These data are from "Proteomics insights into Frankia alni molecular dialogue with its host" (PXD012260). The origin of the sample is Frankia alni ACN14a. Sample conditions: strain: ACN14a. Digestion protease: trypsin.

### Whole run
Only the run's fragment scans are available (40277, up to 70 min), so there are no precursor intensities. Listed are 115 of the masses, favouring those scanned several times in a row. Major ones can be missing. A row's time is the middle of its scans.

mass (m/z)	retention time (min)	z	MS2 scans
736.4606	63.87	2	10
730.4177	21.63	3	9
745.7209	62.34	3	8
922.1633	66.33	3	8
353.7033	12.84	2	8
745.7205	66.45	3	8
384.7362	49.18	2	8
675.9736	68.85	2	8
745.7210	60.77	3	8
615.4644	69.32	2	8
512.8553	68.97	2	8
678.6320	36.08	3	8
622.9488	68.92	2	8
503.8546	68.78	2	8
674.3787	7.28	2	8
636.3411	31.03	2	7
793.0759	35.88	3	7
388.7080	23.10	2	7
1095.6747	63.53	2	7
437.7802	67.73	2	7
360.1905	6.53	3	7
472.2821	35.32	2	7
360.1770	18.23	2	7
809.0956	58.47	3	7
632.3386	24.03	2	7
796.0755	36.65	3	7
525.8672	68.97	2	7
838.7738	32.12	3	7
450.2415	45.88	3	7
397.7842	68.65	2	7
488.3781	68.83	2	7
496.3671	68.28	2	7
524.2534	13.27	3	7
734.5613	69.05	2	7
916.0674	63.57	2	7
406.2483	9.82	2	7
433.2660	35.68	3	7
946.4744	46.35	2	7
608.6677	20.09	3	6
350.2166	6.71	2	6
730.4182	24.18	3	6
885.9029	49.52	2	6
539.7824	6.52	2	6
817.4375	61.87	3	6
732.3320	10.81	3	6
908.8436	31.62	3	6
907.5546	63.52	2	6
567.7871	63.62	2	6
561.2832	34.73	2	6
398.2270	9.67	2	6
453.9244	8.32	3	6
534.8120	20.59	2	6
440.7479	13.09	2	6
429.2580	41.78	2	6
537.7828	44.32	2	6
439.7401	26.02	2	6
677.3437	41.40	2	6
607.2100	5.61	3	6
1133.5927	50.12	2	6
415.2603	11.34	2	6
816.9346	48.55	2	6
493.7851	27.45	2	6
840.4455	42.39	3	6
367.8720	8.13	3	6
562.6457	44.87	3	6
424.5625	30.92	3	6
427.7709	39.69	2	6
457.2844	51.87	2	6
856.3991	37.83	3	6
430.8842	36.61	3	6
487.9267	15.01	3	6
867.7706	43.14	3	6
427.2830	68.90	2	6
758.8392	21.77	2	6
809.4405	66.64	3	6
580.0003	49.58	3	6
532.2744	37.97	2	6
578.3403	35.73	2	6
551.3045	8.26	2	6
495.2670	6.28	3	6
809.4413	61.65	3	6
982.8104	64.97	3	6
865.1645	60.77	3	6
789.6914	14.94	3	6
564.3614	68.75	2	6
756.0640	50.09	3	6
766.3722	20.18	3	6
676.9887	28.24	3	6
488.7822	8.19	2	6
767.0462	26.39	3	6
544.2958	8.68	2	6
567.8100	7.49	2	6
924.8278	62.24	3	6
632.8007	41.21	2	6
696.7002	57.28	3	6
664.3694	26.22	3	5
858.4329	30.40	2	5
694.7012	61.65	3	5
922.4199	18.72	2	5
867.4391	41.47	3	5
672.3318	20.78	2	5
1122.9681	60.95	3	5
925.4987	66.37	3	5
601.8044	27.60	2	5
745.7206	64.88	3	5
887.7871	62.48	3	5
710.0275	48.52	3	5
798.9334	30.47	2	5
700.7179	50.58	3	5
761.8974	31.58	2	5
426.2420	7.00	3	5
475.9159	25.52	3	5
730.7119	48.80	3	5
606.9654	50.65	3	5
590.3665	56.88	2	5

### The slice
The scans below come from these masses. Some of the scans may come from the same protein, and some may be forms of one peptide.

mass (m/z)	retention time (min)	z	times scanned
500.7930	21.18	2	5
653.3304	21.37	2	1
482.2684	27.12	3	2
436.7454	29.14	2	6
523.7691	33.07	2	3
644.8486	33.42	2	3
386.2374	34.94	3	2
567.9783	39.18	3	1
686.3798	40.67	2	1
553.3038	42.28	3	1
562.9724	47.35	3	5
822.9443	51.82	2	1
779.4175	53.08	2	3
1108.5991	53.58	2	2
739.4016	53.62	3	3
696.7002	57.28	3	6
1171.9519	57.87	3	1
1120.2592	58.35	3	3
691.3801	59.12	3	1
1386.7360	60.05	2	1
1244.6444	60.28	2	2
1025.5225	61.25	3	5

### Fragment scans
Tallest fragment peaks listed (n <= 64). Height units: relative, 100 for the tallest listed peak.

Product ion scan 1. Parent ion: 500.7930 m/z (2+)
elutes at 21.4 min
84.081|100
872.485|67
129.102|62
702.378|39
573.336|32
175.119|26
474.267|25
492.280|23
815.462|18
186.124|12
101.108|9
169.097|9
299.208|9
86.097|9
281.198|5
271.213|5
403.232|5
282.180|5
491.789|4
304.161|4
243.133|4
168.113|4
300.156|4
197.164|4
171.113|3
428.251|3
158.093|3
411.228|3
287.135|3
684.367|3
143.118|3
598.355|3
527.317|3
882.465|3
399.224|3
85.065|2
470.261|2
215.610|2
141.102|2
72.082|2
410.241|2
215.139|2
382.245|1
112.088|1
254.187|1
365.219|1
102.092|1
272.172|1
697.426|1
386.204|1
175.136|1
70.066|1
Marked peaks: 175.119 = y1 | 304.161 = y2 | 403.232 = y3 | 474.267 = y4 | 573.336 = y5 | 702.378 = y6 | 815.462 = y7 | 872.485 = y8 | 186.124 = b2 | 299.208 = b3 | 428.251 = b4 | 527.317 = b5 | 598.355 = b6 | 697.426 = b7 | 158.093 = y1-NH3 | 287.135 = y2-NH3 | 386.204 = y3-NH3 | 684.367 = y6-H2O | 168.113 = b2-H2O | 169.097 = b2-NH3 | 281.198 = b3-H2O | 282.180 = b3-NH3 | 410.241 = b4-H2O | 411.228 = b4-NH3 | 101.108 = a1 | 271.213 = a3 | 491.789 = parent-H2O(2+) | 492.280 = parent-NH3(2+) | 143.118 = internal-GI-CO | 171.113 = internal-GI | 215.139 = internal-IE-CO | 243.133 = internal-IE | 300.156 = internal-GIE | 399.224 = internal-GIEV | 72.082 = imm. V | 84.081 = imm. K-NH3 | 86.097 = imm. L/I | 112.088 = imm. R-NH3
Best match: KGIEVAVER, 0.99
Source protein: Chaperonin GroEL 4 (groEL4, Q0RB64) (or a close relative)

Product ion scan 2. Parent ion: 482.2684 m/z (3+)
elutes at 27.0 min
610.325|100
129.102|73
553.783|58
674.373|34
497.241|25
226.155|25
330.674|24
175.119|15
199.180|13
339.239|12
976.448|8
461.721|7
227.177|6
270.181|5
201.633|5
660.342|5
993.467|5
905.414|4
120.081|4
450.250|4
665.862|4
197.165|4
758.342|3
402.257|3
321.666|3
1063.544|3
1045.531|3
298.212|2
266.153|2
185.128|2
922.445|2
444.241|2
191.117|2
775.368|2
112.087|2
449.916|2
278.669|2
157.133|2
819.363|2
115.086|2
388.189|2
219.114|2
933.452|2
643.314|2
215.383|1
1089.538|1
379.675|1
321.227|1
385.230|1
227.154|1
Marked peaks: 175.119 = y1 | 402.257 = y3 | 201.633 = y3(2+) | 266.153 = y4(2+) | 660.342 = y5 | 330.674 = y5(2+) | 775.368 = y6 | 388.189 = y6(2+) | 922.445 = y7 | 461.721 = y7(2+) | 993.467 = y8 | 497.241 = y8(2+) | 553.783 = y9(2+) | 610.325 = y10(2+) | 674.373 = y11(2+) | 449.916 = y11(3+) | 226.155 = b2 | 339.239 = b3 | 385.230 = y3-NH3 | 643.314 = y5-NH3 | 321.666 = y5-H2O(2+) | 758.342 = y6-NH3 | 379.675 = y6-NH3(2+) | 905.414 = y7-NH3 | 976.448 = y8-NH3 | 1089.538 = y9-NH3 | 665.862 = y11-NH3(2+) | 321.227 = b3-H2O | 157.133 = internal-IA-CO | 185.128 = internal-IA | 191.117 = internal-AF-CO | 199.180 = internal-II-CO | 219.114 = internal-AF | 227.177 = internal-II | 298.212 = internal-IIA | 112.087 = imm. R-NH3 | 120.081 = imm. F
Best match: PKIIAFDEEARR, 0.99
Source protein: Chaperonin GroEL 4 (groEL4, Q0RB64)

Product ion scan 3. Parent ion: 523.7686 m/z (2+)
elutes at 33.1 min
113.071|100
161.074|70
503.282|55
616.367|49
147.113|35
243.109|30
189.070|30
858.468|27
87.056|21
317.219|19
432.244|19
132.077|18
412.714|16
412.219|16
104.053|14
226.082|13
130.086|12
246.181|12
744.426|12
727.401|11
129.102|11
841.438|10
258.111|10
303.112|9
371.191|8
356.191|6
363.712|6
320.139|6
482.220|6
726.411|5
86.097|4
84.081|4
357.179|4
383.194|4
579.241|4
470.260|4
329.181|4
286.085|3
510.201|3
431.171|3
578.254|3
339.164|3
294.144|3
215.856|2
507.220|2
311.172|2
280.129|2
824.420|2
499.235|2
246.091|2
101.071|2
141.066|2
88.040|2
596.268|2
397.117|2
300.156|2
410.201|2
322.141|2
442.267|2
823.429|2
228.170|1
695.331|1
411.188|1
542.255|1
Marked peaks: 147.113 = y1 | 246.181 = y2 | 317.219 = y3 | 432.244 = y4 | 503.282 = y5 | 616.367 = y6 | 744.426 = y7 | 858.468 = y8 | 189.070 = b2 | 303.112 = b3 | 431.171 = b4 | 129.102 = y1-H2O | 130.086 = y1-NH3 | 228.170 = y2-H2O | 726.411 = y7-H2O | 727.401 = y7-NH3 | 363.712 = y7-H2O(2+) | 841.438 = y8-NH3 | 286.085 = b3-NH3 | 161.074 = a2 | 243.109 = internal-NQ | 246.091 = internal-MN | 258.111 = internal-ADA | 300.156 = internal-LAD | 356.191 = internal-NQL | 357.179 = internal-ADAV | 371.191 = internal-LADA | 84.081 = imm. K-NH3 | 86.097 = imm. L/I | 87.056 = imm. N | 88.040 = imm. D | 101.071 = imm. Q | 104.053 = imm. M
Best match: GMNQLADAVK, 0.99
Source protein: Chaperonin GroEL 4 (groEL4, Q0RB64)

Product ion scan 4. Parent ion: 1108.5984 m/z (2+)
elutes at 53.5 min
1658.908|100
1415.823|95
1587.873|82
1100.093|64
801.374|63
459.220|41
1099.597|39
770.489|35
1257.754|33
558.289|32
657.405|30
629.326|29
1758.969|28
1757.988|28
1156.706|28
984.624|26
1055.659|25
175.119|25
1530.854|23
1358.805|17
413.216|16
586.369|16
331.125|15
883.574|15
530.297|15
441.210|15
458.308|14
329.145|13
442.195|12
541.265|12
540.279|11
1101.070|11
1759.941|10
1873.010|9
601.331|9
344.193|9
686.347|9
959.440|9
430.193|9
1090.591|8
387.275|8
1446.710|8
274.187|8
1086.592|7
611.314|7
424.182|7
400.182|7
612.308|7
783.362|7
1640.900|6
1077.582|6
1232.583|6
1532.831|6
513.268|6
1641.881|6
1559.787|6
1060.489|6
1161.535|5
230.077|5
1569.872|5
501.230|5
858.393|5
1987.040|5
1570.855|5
Marked peaks: 175.119 = y1 | 274.187 = y2 | 387.275 = y3 | 458.308 = y4 | 586.369 = y5 | 657.405 = y6 | 770.489 = y7 | 883.574 = y8 | 984.624 = y9 | 1055.659 = y10 | 1156.706 = y11 | 1257.754 = y12 | 1358.805 = y13 | 1415.823 = y14 | 1530.854 = y15 | 1587.873 = y16 | 1658.908 = y17 | 1757.988 = y18 | 1873.010 = y19 | 1987.040 = y20 | 344.193 = b3 | 459.220 = b4 | 558.289 = b5 | 629.326 = b6 | 686.347 = b7 | 801.374 = b8 | 858.393 = b9 | 959.440 = b10 | 1060.489 = b11 | 1161.535 = b12 | 1232.583 = b13 | 1446.710 = b15 | 1559.787 = b16 | 1569.872 = y16-H2O | 1570.855 = y16-NH3 | 1640.900 = y17-H2O | 1641.881 = y17-NH3 | 441.210 = b4-H2O | 442.195 = b4-NH3 | 540.279 = b5-H2O | 541.265 = b5-NH3 | 611.314 = b6-H2O | 783.362 = b8-H2O | 530.297 = a5 | 601.331 = a6 | 1099.597 = parent-H2O(2+) | 1100.093 = parent-NH3(2+) | 230.077 = internal-ND | 329.145 = internal-NDV | 331.125 = internal-TND | 400.182 = internal-NDVA | 430.193 = internal-TNDV
Best match: KTNDVAGDGTTTATILAQALVR, 0.99
Source protein: Chaperonin GroEL 4 (groEL4, Q0RB64) (or a close relative)

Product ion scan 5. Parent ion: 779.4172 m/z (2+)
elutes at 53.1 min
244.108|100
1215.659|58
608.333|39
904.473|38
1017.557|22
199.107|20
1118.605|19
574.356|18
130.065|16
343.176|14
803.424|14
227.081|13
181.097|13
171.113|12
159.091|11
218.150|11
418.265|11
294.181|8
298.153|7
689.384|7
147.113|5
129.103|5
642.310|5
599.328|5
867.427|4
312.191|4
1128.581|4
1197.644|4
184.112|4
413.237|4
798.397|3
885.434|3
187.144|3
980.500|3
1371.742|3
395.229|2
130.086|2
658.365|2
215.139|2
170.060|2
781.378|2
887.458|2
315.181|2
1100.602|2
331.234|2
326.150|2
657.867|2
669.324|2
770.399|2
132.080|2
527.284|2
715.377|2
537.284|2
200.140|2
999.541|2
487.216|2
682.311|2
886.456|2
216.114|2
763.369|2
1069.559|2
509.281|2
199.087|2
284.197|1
Marked peaks: 147.113 = y1 | 218.150 = y2 | 331.234 = y3 | 418.265 = y4 | 574.356 = y6 | 689.384 = y7 | 803.424 = y8 | 904.473 = y9 | 1017.557 = y10 | 509.281 = y10(2+) | 1118.605 = y11 | 1215.659 = y12 | 608.333 = y12(2+) | 657.867 = y13(2+) | 1371.742 = y14 | 244.108 = b2 | 343.176 = b3 | 129.103 = y1-H2O | 130.086 = y1-NH3 | 200.140 = y2-H2O | 886.456 = y9-H2O | 999.541 = y10-H2O | 1100.602 = y11-H2O | 1197.644 = y12-H2O | 599.328 = y12-H2O(2+) | 216.114 = a2 | 315.181 = a3 | 171.113 = internal-PT-CO | 181.097 = internal-PT-H2O | 187.144 = internal-TI-CO | 199.107 = internal-PT | 215.139 = internal-TI | 294.181 = internal-PTI-H2O | 312.191 = internal-PTI | 413.237 = internal-PTIT | 527.284 = internal-PTITN | 642.310 = internal-PTITND | 159.091 = imm. W | 658.365 = y13(2+) 13C
Best match: WGVPTITNDGVSIAK, 0.99
Source protein: Chaperonin GroEL 4 (groEL4, Q0RB64) (or a close relative)

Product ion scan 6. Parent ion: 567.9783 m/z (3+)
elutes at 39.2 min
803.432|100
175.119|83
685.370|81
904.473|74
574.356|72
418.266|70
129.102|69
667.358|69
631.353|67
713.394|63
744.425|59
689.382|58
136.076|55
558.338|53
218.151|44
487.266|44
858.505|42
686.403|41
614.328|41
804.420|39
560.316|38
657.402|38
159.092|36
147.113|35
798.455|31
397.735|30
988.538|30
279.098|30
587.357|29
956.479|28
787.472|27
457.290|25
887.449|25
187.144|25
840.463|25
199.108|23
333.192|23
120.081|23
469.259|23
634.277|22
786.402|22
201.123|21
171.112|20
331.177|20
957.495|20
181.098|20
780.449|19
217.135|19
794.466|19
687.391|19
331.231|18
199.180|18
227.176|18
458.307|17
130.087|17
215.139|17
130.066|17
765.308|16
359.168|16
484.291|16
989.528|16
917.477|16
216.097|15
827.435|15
Against scan 5, the neutral mass is about 144.09 Da heavier. Shared peaks include that scan's y1, y2, y3, y4, y6, y7, y8 and y9. Shifted by that mass: scan 5's b3 to 487.266 (b4 here).
Marked peaks: 147.113 = y1 | 218.151 = y2 | 331.231 = y3 | 418.266 = y4 | 574.356 = y6 | 689.382 = y7 | 803.432 = y8 | 904.473 = y9 | 331.177 = b2 | 487.266 = b4 | 685.370 = b6 | 798.455 = b7 | 129.102 = y1-H2O | 130.087 = y1-NH3 | 201.123 = y2-NH3 | 786.402 = y8-NH3 | 887.449 = y9-NH3 | 469.259 = b4-H2O | 667.358 = b6-H2O | 780.449 = b7-H2O | 159.092 = imm. W
Best match: KW[Oxidation]GVPTITNDGVSIAK, 0.75
Source protein: Chaperonin GroEL 4 (groEL4, Q0RB64) (or a close relative), if the peptide is right

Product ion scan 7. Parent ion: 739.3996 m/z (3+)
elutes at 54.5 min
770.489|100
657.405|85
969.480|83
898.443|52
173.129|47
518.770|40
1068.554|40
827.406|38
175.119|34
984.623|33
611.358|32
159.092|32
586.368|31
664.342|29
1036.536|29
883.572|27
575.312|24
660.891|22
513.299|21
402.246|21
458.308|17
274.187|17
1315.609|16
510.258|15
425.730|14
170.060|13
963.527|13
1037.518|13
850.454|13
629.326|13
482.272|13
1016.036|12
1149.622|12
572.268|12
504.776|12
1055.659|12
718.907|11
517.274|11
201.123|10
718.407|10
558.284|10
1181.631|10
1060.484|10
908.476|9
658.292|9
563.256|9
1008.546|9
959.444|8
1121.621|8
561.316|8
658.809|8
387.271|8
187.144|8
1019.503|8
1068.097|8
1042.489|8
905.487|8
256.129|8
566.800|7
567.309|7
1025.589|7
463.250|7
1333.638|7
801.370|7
The same neutral mass as scan 4, at another charge. Recurring here: that scan's y3, y4, y5, y6, y7, y8, y9 and y10.
Marked peaks: 175.119 = y1 | 274.187 = y2 | 387.271 = y3 | 458.308 = y4 | 586.368 = y5 | 657.405 = y6 | 770.489 = y7 | 883.572 = y8 | 984.623 = y9 | 1055.659 = y10 | 558.284 = b5 | 629.326 = b6 | 801.370 = b8 | 959.444 = b10 | 1060.484 = b11 | 1042.489 = b11-H2O | 572.268 = b12-H2O(2+) | 1315.609 = b14-H2O | 658.809 = b14-NH3(2+)
Best match: KTNDVAGDGTTTATILAQALVR, 0.99
Source protein: Chaperonin GroEL 4 (groEL4, Q0RB64) (or a close relative)

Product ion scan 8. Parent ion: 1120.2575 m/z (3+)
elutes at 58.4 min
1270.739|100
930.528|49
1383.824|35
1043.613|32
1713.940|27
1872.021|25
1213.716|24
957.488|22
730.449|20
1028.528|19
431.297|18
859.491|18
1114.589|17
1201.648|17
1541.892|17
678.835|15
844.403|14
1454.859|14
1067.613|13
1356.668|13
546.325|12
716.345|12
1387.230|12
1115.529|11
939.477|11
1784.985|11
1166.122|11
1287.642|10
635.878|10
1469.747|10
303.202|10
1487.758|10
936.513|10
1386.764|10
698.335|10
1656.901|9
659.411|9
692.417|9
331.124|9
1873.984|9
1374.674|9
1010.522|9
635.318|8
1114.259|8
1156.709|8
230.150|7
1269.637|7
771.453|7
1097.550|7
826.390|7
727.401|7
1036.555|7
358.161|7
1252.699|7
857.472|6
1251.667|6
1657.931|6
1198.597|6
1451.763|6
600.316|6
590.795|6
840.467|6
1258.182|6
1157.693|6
Marked peaks: 303.202 = y3 | 431.297 = y4 | 546.325 = y5 | 659.411 = y6 | 730.449 = y7 | 859.491 = y8 | 930.528 = y9 | 1043.613 = y10 | 1156.709 = y11 | 1213.716 = y12 | 1270.739 = y13 | 635.878 = y13(2+) | 1383.824 = y14 | 692.417 = y14(2+) | 1454.859 = y15 | 1541.892 = y16 | 771.453 = y16(2+) | 1656.901 = y17 | 1713.940 = y18 | 857.472 = y18(2+) | 1784.985 = y19 | 1872.021 = y20 | 936.513 = y20(2+) | 1036.555 = y22(2+) | 1166.122 = y25(2+) | 1201.648 = y26(2+) | 1258.182 = y27(2+) | 358.161 = b3 | 716.345 = b6 | 844.403 = b7 | 957.488 = b8 | 1028.528 = b9 | 1287.642 = b12 | 1374.674 = b13 | 1487.758 = b14 | 698.335 = b6-H2O | 826.390 = b7-H2O | 939.477 = b8-H2O | 1010.522 = b9-H2O | 1097.550 = b10-H2O | 1198.597 = b11-H2O | 1269.637 = b12-H2O | 635.318 = b12-H2O(2+) | 1356.668 = b13-H2O | 678.835 = b13-H2O(2+) | 1469.747 = b14-H2O | 1114.259 = parent-H2O(3+) | 1114.589 = parent-NH3(3+) | 230.150 = internal-TK | 331.124 = internal-SAGD
Best match: EVETKEQIASTASISAGDSAIGGLIAEALDKVGK, 0.99
Source protein: Chaperonin GroEL 4 (groEL4, Q0RB64) (or a close relative)

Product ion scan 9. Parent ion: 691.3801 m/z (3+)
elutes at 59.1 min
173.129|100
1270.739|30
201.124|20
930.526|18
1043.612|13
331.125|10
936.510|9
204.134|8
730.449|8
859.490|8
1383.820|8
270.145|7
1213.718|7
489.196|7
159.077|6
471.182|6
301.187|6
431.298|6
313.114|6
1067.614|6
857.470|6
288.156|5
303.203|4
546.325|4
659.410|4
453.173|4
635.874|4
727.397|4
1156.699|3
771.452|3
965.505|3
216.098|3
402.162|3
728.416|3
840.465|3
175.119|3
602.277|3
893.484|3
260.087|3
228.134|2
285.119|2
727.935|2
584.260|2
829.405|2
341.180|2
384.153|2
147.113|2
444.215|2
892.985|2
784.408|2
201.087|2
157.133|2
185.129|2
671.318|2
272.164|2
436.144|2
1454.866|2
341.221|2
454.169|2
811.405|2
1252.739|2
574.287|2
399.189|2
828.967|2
Against scan 8, the neutral mass is about 1286.63 Da lighter. Recurring here: that scan's y12, y13, y13(2+), y14, y15, y16(2+), y18(2+) and y20(2+). Shifted by that mass: scan 8's b14 to 201.124 (b2 here).
Marked peaks: 147.113 = y1 | 204.134 = y2 | 303.203 = y3 | 431.298 = y4 | 546.325 = y5 | 659.410 = y6 | 730.449 = y7 | 859.490 = y8 | 930.526 = y9 | 1043.612 = y10 | 1156.699 = y11 | 1213.718 = y12 | 1270.739 = y13 | 635.874 = y13(2+) | 1383.820 = y14 | 1454.866 = y15 | 727.935 = y15(2+) | 771.452 = y16(2+) | 828.967 = y17(2+) | 857.470 = y18(2+) | 892.985 = y19(2+) | 936.510 = y20(2+) | 201.124 = b2 | 288.156 = b3 | 1252.739 = y13-H2O | 270.145 = b3-H2O | 341.180 = b4-H2O | 173.129 = a2 | 157.133 = internal-AI-CO | 159.077 = internal-SA | 185.129 = internal-AI | 201.087 = internal-AE | 216.098 = internal-SAG | 228.134 = internal-IGG | 260.087 = internal-GDS | 331.125 = internal-SAGD | 341.221 = internal-IGGL | 893.484 = y19(2+) 13C
Best match: SISAGDSAIGGLIAEALDKVGK, 0.99
Source protein: Chaperonin GroEL 4 (groEL4, Q0RB64) (or a close relative)

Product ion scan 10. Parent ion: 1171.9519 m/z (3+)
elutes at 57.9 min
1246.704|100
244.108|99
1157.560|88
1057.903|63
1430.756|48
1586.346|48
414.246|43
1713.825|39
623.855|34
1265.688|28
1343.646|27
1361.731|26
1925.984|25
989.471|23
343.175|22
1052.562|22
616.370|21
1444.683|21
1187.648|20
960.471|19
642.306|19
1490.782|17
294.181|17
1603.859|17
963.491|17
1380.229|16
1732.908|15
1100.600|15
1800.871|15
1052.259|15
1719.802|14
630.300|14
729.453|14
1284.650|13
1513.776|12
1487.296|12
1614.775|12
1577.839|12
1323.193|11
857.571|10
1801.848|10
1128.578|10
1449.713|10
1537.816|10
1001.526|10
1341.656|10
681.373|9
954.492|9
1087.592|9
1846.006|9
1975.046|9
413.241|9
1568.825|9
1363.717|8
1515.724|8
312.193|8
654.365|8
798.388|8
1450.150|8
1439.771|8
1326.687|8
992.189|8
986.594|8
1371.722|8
Compared with scan 5, this peptide measures about 1956.01 Da heavier. The peaks in common include scan 5's b2 and b3. Moved by the same mass, divided by the ion's charge: that scan's y10(2+) to 1487.296 (y27(2+) here), y12(2+) to 1586.346 (y29(2+) here).
Marked peaks: 616.370 = y6 | 729.453 = y7 | 986.594 = y9 | 1246.704 = y11 | 623.855 = y11(2+) | 1361.731 = y12 | 681.373 = y12(2+) | 1490.782 = y13 | 1603.859 = y14 | 1732.908 = y15 | 1846.006 = y16 | 1975.046 = y17 | 1087.592 = y19(2+) | 1187.648 = y21(2+) | 1265.688 = y23(2+) | 1323.193 = y24(2+) | 1380.229 = y25(2+) | 1430.756 = y26(2+) | 1487.296 = y27(2+) | 1537.816 = y28(2+) | 1586.346 = y29(2+) | 1057.903 = y29(3+) | 244.108 = b2 | 343.175 = b3 | 654.365 = b6 | 1513.776 = b28(2+) | 1371.722 = y25-NH3(2+) | 1577.839 = y29-NH3(2+) | 294.181 = internal-PTI-H2O | 312.193 = internal-PTI | 413.241 = internal-PTIT
Best match: WGVPTITNDGVSIAKEIELEDPYEKIGAELVK, 0.99
Source protein: Chaperonin GroEL 4 (groEL4, Q0RB64) (or a close relative)

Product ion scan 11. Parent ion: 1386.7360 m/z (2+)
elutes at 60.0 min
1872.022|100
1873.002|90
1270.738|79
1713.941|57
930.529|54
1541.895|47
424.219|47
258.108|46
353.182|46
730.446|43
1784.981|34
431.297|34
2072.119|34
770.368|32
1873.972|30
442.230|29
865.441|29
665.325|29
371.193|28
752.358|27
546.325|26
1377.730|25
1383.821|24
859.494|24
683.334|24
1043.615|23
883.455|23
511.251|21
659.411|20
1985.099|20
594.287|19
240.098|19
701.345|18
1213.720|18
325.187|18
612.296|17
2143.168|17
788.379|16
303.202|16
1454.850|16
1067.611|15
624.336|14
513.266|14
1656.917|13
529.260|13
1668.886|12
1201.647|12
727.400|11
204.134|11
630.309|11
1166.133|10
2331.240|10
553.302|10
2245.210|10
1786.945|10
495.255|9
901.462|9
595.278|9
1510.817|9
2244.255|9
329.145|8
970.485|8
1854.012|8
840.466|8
Compared with scan 8, the neutral mass is about 586.29 Da lighter. Shared peaks include scan 8's y15, y16, y17, y18, y19, y20, y25(2+) and y26(2+). Shifted by that mass: scan 8's b7 to 258.108 (b2 here), b8 to 371.193 (b3 here), b9 to 442.230 (b4 here), b12 to 701.345 (b7 here), b13 to 788.379 (b8 here).
Marked peaks: 204.134 = y2 | 303.202 = y3 | 431.297 = y4 | 546.325 = y5 | 659.411 = y6 | 730.446 = y7 | 859.494 = y8 | 930.529 = y9 | 1043.615 = y10 | 1213.720 = y12 | 1270.738 = y13 | 1383.821 = y14 | 1454.850 = y15 | 1541.895 = y16 | 1656.917 = y17 | 1713.941 = y18 | 1784.981 = y19 | 1872.022 = y20 | 1985.099 = y21 | 2072.119 = y22 | 2143.168 = y23 | 2331.240 = y25 | 1166.133 = y25(2+) | 1201.647 = y26(2+) | 258.108 = b2 | 371.193 = b3 | 442.230 = b4 | 529.260 = b5 | 630.309 = b6 | 701.345 = b7 | 788.379 = b8 | 901.462 = b9 | 1854.012 = y20-H2O | 240.098 = b2-H2O | 353.182 = b3-H2O | 424.219 = b4-H2O | 511.251 = b5-H2O | 612.296 = b6-H2O | 683.334 = b7-H2O | 770.368 = b8-H2O | 883.455 = b9-H2O | 970.485 = b10-H2O | 1377.730 = parent-H2O(2+)
Best match: EQIASTASISAGDSAIGGLIAEALDKVGK, 0.99
Source protein: Chaperonin GroEL 4 (groEL4, Q0RB64) (or a close relative)

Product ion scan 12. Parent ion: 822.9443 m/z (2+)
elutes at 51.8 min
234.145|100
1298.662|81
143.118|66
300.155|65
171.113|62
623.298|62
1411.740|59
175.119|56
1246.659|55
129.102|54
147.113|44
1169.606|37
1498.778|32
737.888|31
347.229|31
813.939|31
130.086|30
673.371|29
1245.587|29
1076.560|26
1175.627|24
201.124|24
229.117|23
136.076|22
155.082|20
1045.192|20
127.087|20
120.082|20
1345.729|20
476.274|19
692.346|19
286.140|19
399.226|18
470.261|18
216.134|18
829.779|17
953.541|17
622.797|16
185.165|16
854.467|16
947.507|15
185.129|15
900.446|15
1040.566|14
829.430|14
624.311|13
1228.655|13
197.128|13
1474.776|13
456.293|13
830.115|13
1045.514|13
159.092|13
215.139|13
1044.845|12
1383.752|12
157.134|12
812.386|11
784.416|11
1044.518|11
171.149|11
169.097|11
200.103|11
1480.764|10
Marked peaks: 147.113 = y1 | 234.145 = y2 | 347.229 = y3 | 476.274 = y4 | 692.346 = y6 | 947.507 = y8 | 1076.560 = y9 | 1175.627 = y10 | 1246.659 = y11 | 1345.729 = y12 | 673.371 = y12(2+) | 1474.776 = y13 | 737.888 = y13(2+) | 171.113 = b2 | 300.155 = b3 | 399.226 = b4 | 470.261 = b5 | 854.467 = b8 | 953.541 = b9 | 1040.566 = b10 | 1169.606 = b11 | 1298.662 = b12 | 1411.740 = b13 | 1498.778 = b14 | 129.102 = y1-H2O | 130.086 = y1-NH3 | 216.134 = y2-H2O | 1228.655 = y11-H2O | 1480.764 = b14-H2O | 143.118 = a2 | 1383.752 = a13 | 813.939 = parent-H2O(2+) | 201.124 = internal-LS | 229.117 = internal-EV
Best match: GIEVAVERVSEELSK, 0.99
Source protein: Chaperonin GroEL 4 (groEL4, Q0RB64) (or a close relative)

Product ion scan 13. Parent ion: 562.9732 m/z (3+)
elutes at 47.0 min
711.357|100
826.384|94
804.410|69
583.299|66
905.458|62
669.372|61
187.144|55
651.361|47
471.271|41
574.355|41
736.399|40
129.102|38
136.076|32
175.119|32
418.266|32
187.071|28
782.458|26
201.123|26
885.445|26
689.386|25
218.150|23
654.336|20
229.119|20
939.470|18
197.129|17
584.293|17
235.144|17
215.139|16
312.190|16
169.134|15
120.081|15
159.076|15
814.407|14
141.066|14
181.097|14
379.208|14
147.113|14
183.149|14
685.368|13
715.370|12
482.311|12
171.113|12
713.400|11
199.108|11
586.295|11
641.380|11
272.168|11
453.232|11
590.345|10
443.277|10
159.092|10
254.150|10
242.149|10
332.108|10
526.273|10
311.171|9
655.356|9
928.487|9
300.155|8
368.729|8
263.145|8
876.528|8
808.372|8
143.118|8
Against scan 5, this peptide measures about 129.08 Da heavier. Shared peaks include that scan's y1, y2, y4, y6 and y7.
Marked peaks: 147.113 = y1 | 218.150 = y2 | 418.266 = y4 | 574.355 = y6 | 689.386 = y7 | 804.410 = y8 | 905.458 = y9 | 453.232 = y9(2+) | 471.271 = b4 | 669.372 = b6 | 782.458 = b7 | 129.102 = y1-H2O | 201.123 = y2-NH3 | 651.361 = b6-H2O | 443.277 = a4 | 641.380 = a6 | 254.150 = internal-GVP | 312.190 = internal-PTI | 332.108 = internal-TN[Deamidated]D | 159.092 = imm. W
Best match: KWGVPTITN[Deamidated]DGVSIAK, 0.99
Source protein: Chaperonin GroEL 4 (groEL4, Q0RB64) (or a close relative)

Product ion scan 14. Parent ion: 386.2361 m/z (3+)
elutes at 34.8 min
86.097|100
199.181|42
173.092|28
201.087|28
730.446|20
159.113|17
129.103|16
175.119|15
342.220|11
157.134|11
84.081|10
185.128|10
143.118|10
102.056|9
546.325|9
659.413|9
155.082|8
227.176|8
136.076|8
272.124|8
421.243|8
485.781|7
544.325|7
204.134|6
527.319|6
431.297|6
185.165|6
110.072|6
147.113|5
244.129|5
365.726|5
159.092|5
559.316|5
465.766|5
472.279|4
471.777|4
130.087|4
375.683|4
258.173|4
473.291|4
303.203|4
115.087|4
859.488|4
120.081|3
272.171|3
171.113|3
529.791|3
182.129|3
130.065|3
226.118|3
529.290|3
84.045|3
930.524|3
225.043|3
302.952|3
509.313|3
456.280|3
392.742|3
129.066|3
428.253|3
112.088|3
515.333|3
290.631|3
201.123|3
Compared with scan 9, this peptide measures about 915.43 Da lighter. Shared peaks include scan 9's y2, y3, y4, y5, y6, y7, y8 and y9.
Marked peaks: 147.113 = y1 | 204.134 = y2 | 303.203 = y3 | 431.297 = y4 | 546.325 = y5 | 659.413 = y6 | 730.446 = y7 | 365.726 = y7(2+) | 859.488 = y8 | 930.524 = y9 | 465.766 = y9(2+) | 227.176 = b2 | 129.103 = y1-H2O | 130.087 = y1-NH3 | 421.243 = y8-H2O(2+) | 199.181 = a2 | 157.134 = internal-IA-CO | 173.092 = internal-AE-CO | 185.128 = internal-IA | 201.087 = internal-AE | 244.129 = internal-DK | 272.124 = internal-AEA | 428.253 = internal-ALDK | 456.280 = internal-LDKV | 84.045 = imm. E-H2O | 84.081 = imm. K-NH3 | 86.097 = imm. L/I | 102.056 = imm. E
Best match: LIAEALDKVGK, 0.99
Source protein: Chaperonin GroEL 4 (groEL4, Q0RB64) (or a close relative)

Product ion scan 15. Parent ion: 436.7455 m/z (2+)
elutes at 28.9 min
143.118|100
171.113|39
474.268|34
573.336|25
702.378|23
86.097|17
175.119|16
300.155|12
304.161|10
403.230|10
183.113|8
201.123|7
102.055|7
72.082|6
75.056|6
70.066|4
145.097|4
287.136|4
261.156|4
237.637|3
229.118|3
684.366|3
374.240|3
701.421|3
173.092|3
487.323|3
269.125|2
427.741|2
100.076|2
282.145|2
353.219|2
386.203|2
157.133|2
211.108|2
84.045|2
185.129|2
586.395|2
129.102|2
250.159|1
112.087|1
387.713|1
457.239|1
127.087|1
Relative to scan 1, this peptide measures about 128.10 Da lighter. Shared peaks include scan 1's y1, y2, y3, y4, y5 and y6. Moved by the same mass: scan 1's b3 to 171.113 (b2 here), b4 to 300.155 (b3 here).
Marked peaks: 175.119 = y1 | 304.161 = y2 | 403.230 = y3 | 474.268 = y4 | 237.637 = y4(2+) | 573.336 = y5 | 702.378 = y6 | 171.113 = b2 | 300.155 = b3 | 287.136 = y2-NH3 | 386.203 = y3-NH3 | 457.239 = y4-NH3 | 684.366 = y6-H2O | 282.145 = b3-H2O | 143.118 = a2 | 427.741 = parent-H2O(2+) | 201.123 = internal-EV-CO | 211.108 = internal-EV-H2O | 229.118 = internal-EV | 72.082 = imm. V | 84.045 = imm. E-H2O | 86.097 = imm. L/I | 102.055 = imm. E | 112.087 = imm. R-NH3
Best match: GIEVAVER, 0.99
Source protein: Chaperonin GroEL 4 (groEL4, Q0RB64) (or a close relative)

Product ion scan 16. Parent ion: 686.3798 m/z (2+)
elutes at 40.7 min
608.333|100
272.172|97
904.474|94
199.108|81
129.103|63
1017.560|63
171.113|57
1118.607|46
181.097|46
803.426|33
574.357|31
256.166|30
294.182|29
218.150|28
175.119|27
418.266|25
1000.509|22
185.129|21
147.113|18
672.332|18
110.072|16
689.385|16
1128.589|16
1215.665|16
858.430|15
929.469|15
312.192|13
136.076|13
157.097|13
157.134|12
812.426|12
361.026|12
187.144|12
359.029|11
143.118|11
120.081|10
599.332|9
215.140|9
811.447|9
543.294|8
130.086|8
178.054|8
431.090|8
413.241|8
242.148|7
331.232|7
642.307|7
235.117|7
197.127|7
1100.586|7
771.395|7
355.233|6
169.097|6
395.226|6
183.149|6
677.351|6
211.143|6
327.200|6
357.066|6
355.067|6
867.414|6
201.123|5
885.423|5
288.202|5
Against scan 5, this peptide measures about 186.07 Da lighter. Recurring here: that scan's y6, y7, y8, y9, y10, y11, y12 and y12(2+). Moved by the same mass: scan 5's b3 to 157.097 (b2 here).
Marked peaks: 147.113 = y1 | 218.150 = y2 | 331.232 = y3 | 418.266 = y4 | 574.357 = y6 | 689.385 = y7 | 803.426 = y8 | 904.474 = y9 | 1017.560 = y10 | 1118.607 = y11 | 1215.665 = y12 | 608.333 = y12(2+) | 157.097 = b2 | 130.086 = y1-NH3 | 201.123 = y2-NH3 | 1100.586 = y11-H2O | 599.332 = y12-H2O(2+) | 129.103 = a2 | 157.134 = internal-IA-CO | 171.113 = internal-PT-CO | 181.097 = internal-PT-H2O | 185.129 = internal-IA | 187.144 = internal-TI-CO | 197.127 = internal-VP | 199.108 = internal-PT | 215.140 = internal-TI | 294.182 = internal-PTI-H2O | 312.192 = internal-PTI | 413.241 = internal-PTIT | 642.307 = internal-PTITND
Best match: GVPTITNDGVSIAK, 0.99
Source protein: Chaperonin GroEL 4 (groEL4, Q0RB64) (or a close relative)

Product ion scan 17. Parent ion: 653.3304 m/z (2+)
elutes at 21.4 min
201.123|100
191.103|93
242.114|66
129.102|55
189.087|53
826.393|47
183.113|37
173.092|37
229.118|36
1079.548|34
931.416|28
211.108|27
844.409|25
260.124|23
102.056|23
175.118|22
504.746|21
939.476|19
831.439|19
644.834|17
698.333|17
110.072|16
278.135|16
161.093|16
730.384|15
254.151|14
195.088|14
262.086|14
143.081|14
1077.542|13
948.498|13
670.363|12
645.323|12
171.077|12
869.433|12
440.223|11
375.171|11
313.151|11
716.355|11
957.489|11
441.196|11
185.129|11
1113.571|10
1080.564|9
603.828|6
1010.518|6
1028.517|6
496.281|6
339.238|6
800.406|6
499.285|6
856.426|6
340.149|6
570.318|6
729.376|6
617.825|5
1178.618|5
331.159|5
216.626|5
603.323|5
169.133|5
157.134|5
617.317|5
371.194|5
Compared with scan 8, the neutral mass is about 2053.10 Da lighter. Recurring here: that scan's b7, b8 and b9.
Marked peaks: 191.103 = y2 | 278.135 = y3 | 948.498 = y9 | 1077.542 = y10 | 229.118 = b2 | 844.409 = b7 | 957.489 = b8 | 1028.517 = b9 | 173.092 = y2-H2O | 260.124 = y3-H2O | 331.159 = y4-H2O | 211.108 = b2-H2O | 340.149 = b3-H2O | 441.196 = b4-H2O | 698.333 = b6-H2O | 826.393 = b7-H2O | 939.476 = b8-H2O | 1010.518 = b9-H2O | 102.056 = a1 | 201.123 = a2 | 157.134 = internal-IA-CO | 161.093 = internal-ST-CO | 171.077 = internal-ST-H2O | 185.129 = internal-IA | 189.087 = internal-ST | 371.194 = internal-EQI | 499.285 = internal-KEQI
Best match: EVETKEQIASTA, 0.99
Source protein: Chaperonin GroEL 4 (groEL4, Q0RB64) (or a close relative)

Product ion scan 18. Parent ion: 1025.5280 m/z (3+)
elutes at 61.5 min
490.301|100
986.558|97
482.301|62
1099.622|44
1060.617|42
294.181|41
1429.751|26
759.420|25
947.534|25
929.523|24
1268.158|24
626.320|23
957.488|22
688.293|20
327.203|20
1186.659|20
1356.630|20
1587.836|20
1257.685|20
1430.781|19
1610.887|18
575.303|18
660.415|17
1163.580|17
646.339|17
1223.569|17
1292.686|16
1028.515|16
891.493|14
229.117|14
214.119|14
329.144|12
Against scan 8, this peptide measures about 284.19 Da lighter. The peaks in common include that scan's b8 and b9. Moved by the same mass: scan 8's y8 to 575.303 (y5 here), y9 to 646.339 (y6 here), y10 to 759.420 (y7 here), y12 to 929.523 (y9 here), y13 to 986.558 (y10 here).
Marked peaks: 575.303 = y5 | 646.339 = y6 | 759.420 = y7 | 929.523 = y9 | 986.558 = y10 | 1099.622 = y11 | 1257.685 = y13 | 1429.751 = y15 | 1587.836 = y17 | 229.117 = b2 | 957.488 = b8 | 1028.515 = b9
Best match: EVETKEQIASTASISAGDSAIGGLIAEALDK, 0.90
Source protein: Chaperonin GroEL 4 (groEL4, Q0RB64) (or a close relative)
Apparently also in the isolation window: AGDMDVVAEVGDEEIAEVLAIWTGIPVFK/3 at m/z 1025.19, with 294.181 = y2 | 490.301 = y4 | 688.293 = b7 | 947.534 = y8 | 1060.617 = y9

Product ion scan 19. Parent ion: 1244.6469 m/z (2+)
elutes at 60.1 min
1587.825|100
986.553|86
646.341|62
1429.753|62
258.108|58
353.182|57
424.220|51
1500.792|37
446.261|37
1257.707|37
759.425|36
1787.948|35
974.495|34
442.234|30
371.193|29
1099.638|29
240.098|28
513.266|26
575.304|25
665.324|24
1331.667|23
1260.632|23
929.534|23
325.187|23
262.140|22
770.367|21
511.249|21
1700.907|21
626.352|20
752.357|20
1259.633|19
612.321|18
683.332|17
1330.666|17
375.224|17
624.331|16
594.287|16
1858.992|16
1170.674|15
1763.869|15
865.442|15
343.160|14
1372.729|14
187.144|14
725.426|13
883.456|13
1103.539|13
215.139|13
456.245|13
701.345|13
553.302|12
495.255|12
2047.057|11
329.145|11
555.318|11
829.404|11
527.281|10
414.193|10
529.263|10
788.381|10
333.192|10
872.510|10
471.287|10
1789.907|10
Relative to scan 11, the neutral mass is about 284.18 Da lighter. Shared peaks include scan 11's b2, b3, b4, b5, b7 and b8. Moved by the same mass: scan 11's y5 to 262.140 (y2 here), y6 to 375.224 (y3 here), y7 to 446.261 (y4 here), y8 to 575.304 (y5 here), y9 to 646.341 (y6 here).
Marked peaks: 262.140 = y2 | 375.224 = y3 | 446.261 = y4 | 575.304 = y5 | 646.341 = y6 | 759.425 = y7 | 872.510 = y8 | 929.534 = y9 | 986.553 = y10 | 1099.638 = y11 | 1170.674 = y12 | 1257.707 = y13 | 1372.729 = y14 | 1429.753 = y15 | 1500.792 = y16 | 1587.825 = y17 | 1700.907 = y18 | 1787.948 = y19 | 1858.992 = y20 | 2047.057 = y22 | 258.108 = b2 | 371.193 = b3 | 442.234 = b4 | 529.263 = b5 | 701.345 = b7 | 788.381 = b8 | 240.098 = b2-H2O | 353.182 = b3-H2O | 424.220 = b4-H2O | 511.249 = b5-H2O | 683.332 = b7-H2O | 770.367 = b8-H2O | 883.456 = b9-H2O
Best match: EQIASTASISAGDSAIGGLIAEALDK, 0.99
Source protein: Chaperonin GroEL 4 (groEL4, Q0RB64) (or a close relative)

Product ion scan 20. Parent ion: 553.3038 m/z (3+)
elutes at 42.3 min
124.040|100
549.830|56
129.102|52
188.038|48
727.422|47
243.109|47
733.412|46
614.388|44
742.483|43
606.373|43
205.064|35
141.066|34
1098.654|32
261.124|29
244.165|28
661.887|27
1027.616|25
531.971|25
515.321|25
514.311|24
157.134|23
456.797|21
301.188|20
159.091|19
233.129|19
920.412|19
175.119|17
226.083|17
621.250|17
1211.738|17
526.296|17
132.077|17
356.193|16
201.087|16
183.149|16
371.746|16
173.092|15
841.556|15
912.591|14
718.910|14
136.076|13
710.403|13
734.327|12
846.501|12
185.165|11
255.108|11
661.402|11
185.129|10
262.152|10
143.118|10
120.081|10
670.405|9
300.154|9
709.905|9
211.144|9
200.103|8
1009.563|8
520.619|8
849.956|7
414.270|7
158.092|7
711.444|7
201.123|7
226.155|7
Marked peaks: 244.165 = y2 | 301.188 = y3 | 414.270 = y4 | 515.321 = y5 | 614.388 = y6 | 742.483 = y7 | 371.746 = y7(2+) | 841.556 = y8 | 912.591 = y9 | 456.797 = y9(2+) | 1027.616 = y10 | 514.311 = y10(2+) | 1098.654 = y11 | 549.830 = y11(2+) | 1211.738 = y12 | 606.373 = y12(2+) | 670.405 = y13(2+) | 727.422 = y14(2+) | 205.064 = b2 | 129.102 = y1-H2O | 226.155 = y2-H2O | 661.402 = y13-H2O(2+) | 661.887 = y13-NH3(2+) | 718.910 = y14-NH3(2+) | 141.066 = b2-CH4SO | 255.108 = b3-CH4SO | 531.971 = parent-CH4SO(3+) | 157.134 = internal-LA-CO | 185.129 = internal-LA | 201.123 = internal-VT | 243.109 = internal-NQ | 300.154 = internal-LAD | 356.193 = internal-NQL
Best match: GM[Oxidation]NQLADAVKVTLGPK, 0.99
Source protein: Chaperonin GroEL 4 (groEL4, Q0RB64)

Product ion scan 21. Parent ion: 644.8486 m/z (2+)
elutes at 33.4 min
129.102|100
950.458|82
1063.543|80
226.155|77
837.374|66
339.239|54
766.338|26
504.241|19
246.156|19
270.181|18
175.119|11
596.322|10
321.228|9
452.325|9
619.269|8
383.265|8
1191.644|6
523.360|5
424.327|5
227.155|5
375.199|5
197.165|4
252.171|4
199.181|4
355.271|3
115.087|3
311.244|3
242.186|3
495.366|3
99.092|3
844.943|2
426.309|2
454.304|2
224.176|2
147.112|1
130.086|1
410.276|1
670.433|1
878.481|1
Relative to scan 2, this peptide measures about 156.10 Da lighter. Shared peaks include scan 2's b2, b3 and y1. Moved by the same mass: scan 2's y3 to 246.156 (y2 here), y5 to 504.241 (y4 here), y6 to 619.269 (y5 here), y7 to 766.338 (y6 here), y8 to 837.374 (y7 here).
Marked peaks: 175.119 = y1 | 246.156 = y2 | 375.199 = y3 | 504.241 = y4 | 619.269 = y5 | 766.338 = y6 | 837.374 = y7 | 950.458 = y8 | 1063.543 = y9 | 1191.644 = y10 | 596.322 = y10(2+) | 226.155 = b2 | 339.239 = b3 | 452.325 = b4 | 523.360 = b5 | 670.433 = b6 | 321.228 = b3-H2O | 311.244 = a3 | 424.327 = a4 | 495.366 = a5 | 242.186 = internal-KI | 355.271 = internal-KII | 426.309 = internal-KIIA
Best match: PKIIAFDEEAR, 0.99
Source protein: Chaperonin GroEL 4 (groEL4, Q0RB64)

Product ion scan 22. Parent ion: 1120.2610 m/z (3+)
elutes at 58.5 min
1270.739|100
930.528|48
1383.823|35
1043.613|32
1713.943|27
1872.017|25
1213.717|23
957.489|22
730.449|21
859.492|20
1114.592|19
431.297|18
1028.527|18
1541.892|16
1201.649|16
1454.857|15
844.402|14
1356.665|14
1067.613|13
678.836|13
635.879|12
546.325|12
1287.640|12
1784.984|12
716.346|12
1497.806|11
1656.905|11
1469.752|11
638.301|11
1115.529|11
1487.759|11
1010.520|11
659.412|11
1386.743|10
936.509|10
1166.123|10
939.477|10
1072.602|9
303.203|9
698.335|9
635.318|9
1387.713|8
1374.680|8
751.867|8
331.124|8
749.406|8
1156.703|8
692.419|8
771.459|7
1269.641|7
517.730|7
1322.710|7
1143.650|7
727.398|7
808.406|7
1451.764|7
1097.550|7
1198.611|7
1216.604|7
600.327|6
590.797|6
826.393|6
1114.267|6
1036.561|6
Same precursor as scan 8 and at about the same time. Shared peaks include scan 8's y17, y18, y19, y20, y20(2+), y22(2+), y25(2+) and y26(2+).
Marked peaks: 303.203 = y3 | 431.297 = y4 | 546.325 = y5 | 659.412 = y6 | 730.449 = y7 | 859.492 = y8 | 930.528 = y9 | 1043.613 = y10 | 1156.703 = y11 | 1213.717 = y12 | 1270.739 = y13 | 635.879 = y13(2+) | 1383.823 = y14 | 692.419 = y14(2+) | 1454.857 = y15 | 1541.892 = y16 | 771.459 = y16(2+) | 1656.905 = y17 | 1713.943 = y18 | 1784.984 = y19 | 1872.017 = y20 | 936.509 = y20(2+) | 1036.561 = y22(2+) | 1166.123 = y25(2+) | 1201.649 = y26(2+) | 1386.743 = y29(2+) | 716.346 = b6 | 844.402 = b7 | 957.489 = b8 | 1028.527 = b9 | 1216.604 = b11 | 1287.640 = b12 | 1374.680 = b13 | 1487.759 = b14 | 698.335 = b6-H2O | 826.393 = b7-H2O | 939.477 = b8-H2O | 1010.520 = b9-H2O | 1097.550 = b10-H2O | 1198.611 = b11-H2O | 1269.641 = b12-H2O | 635.318 = b12-H2O(2+) | 1356.665 = b13-H2O | 678.836 = b13-H2O(2+) | 1469.752 = b14-H2O | 1114.267 = parent-H2O(3+) | 1114.592 = parent-NH3(3+) | 331.124 = internal-SAGD
Best match: EVETKEQIASTASISAGDSAIGGLIAEALDKVGK, 0.99
Source protein: Chaperonin GroEL 4 (groEL4, Q0RB64) (or a close relative)

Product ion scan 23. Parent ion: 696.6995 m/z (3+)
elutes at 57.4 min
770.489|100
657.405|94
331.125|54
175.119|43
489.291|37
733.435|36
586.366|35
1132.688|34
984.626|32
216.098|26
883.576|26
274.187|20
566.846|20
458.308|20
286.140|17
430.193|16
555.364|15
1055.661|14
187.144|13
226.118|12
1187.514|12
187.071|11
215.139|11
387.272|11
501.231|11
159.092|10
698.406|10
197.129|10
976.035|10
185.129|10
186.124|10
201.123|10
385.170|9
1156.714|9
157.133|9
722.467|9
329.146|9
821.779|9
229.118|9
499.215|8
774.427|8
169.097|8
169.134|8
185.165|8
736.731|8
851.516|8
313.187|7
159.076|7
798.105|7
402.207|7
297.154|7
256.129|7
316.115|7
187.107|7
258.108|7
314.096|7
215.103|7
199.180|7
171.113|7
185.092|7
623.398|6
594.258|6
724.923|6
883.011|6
Compared with scan 7, this peptide measures about 128.10 Da lighter. The peaks in common include that scan's y3, y4, y5, y6, y7, y8, y9 and y10. Moved by the same mass: that scan's b5 to 430.193 (b4 here), b6 to 501.231 (b5 here).
Marked peaks: 175.119 = y1 | 274.187 = y2 | 387.272 = y3 | 458.308 = y4 | 586.366 = y5 | 657.405 = y6 | 770.489 = y7 | 883.576 = y8 | 984.626 = y9 | 1055.661 = y10 | 1156.714 = y11 | 216.098 = b2 | 331.125 = b3 | 430.193 = b4 | 501.231 = b5 | 314.096 = b3-NH3 | 1187.514 = b13-H2O | 157.133 = internal-LA-CO | 159.076 = internal-GT | 171.113 = internal-VA | 185.129 = internal-LA | 187.107 = internal-DV-CO | 187.144 = internal-TI-CO | 197.129 = internal-TI-H2O | 215.103 = internal-DV | 215.139 = internal-TI | 286.140 = internal-DVA | 313.187 = internal-LAQ | 329.146 = internal-NDV
Best match: TNDVAGDGTTTATILAQALVR, 0.99
Source protein: Chaperonin GroEL 4 (groEL4, Q0RB64) (or a close relative)

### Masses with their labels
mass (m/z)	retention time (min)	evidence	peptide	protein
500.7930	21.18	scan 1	KGIEVAVER	groEL4 (or a close relative)
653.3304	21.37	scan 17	EVETKEQIASTA	groEL4 (or a close relative)
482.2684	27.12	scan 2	PKIIAFDEEARR	groEL4
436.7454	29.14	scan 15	GIEVAVER	groEL4 (or a close relative)
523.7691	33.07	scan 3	GMNQLADAVK	groEL4
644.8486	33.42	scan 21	PKIIAFDEEAR	groEL4
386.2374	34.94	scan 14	LIAEALDKVGK	groEL4 (or a close relative)
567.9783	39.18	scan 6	KW[Oxidation]GVPTITNDGVSIAK (uncertain)	groEL4 (or a close relative), if the peptide is right
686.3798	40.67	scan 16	GVPTITNDGVSIAK	groEL4 (or a close relative)
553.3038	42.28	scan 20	GM[Oxidation]NQLADAVKVTLGPK	groEL4
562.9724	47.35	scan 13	KWGVPTITN[Deamidated]DGVSIAK	groEL4 (or a close relative)
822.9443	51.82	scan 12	GIEVAVERVSEELSK	groEL4 (or a close relative)
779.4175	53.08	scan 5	WGVPTITNDGVSIAK	groEL4 (or a close relative)
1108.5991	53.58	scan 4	KTNDVAGDGTTTATILAQALVR	groEL4 (or a close relative)
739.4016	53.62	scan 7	KTNDVAGDGTTTATILAQALVR	groEL4 (or a close relative)
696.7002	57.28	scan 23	TNDVAGDGTTTATILAQALVR	groEL4 (or a close relative)
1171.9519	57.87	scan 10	WGVPTITNDGVSIAKEIELEDPYEKIGAELVK	groEL4 (or a close relative)
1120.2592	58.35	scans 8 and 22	EVETKEQIASTASISAGDSAIGGLIAEALDKVGK	groEL4 (or a close relative)
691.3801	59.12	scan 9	SISAGDSAIGGLIAEALDKVGK	groEL4 (or a close relative)
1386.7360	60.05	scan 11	EQIASTASISAGDSAIGGLIAEALDKVGK	groEL4 (or a close relative)
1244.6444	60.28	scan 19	EQIASTASISAGDSAIGGLIAEALDK	groEL4 (or a close relative)
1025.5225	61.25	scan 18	EVETKEQIASTASISAGDSAIGGLIAEALDK	groEL4 (or a close relative)

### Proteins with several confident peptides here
- Scans 1, 2, 3, 4, 5, 7, 8, 9, 10, 11, 12, 13, 14, 15, 16, 17, 18, 19, 20, 21, 22 and 23: 20 peptides of Chaperonin GroEL 4 (groEL4, Q0RB64). These scans cover residues 2-13, 18-33, 42-74, 79-100, 117-132 and 136-169 of its 540 residues. 16 of the peptides could also come from a close relative. Scan 6 may belong here too.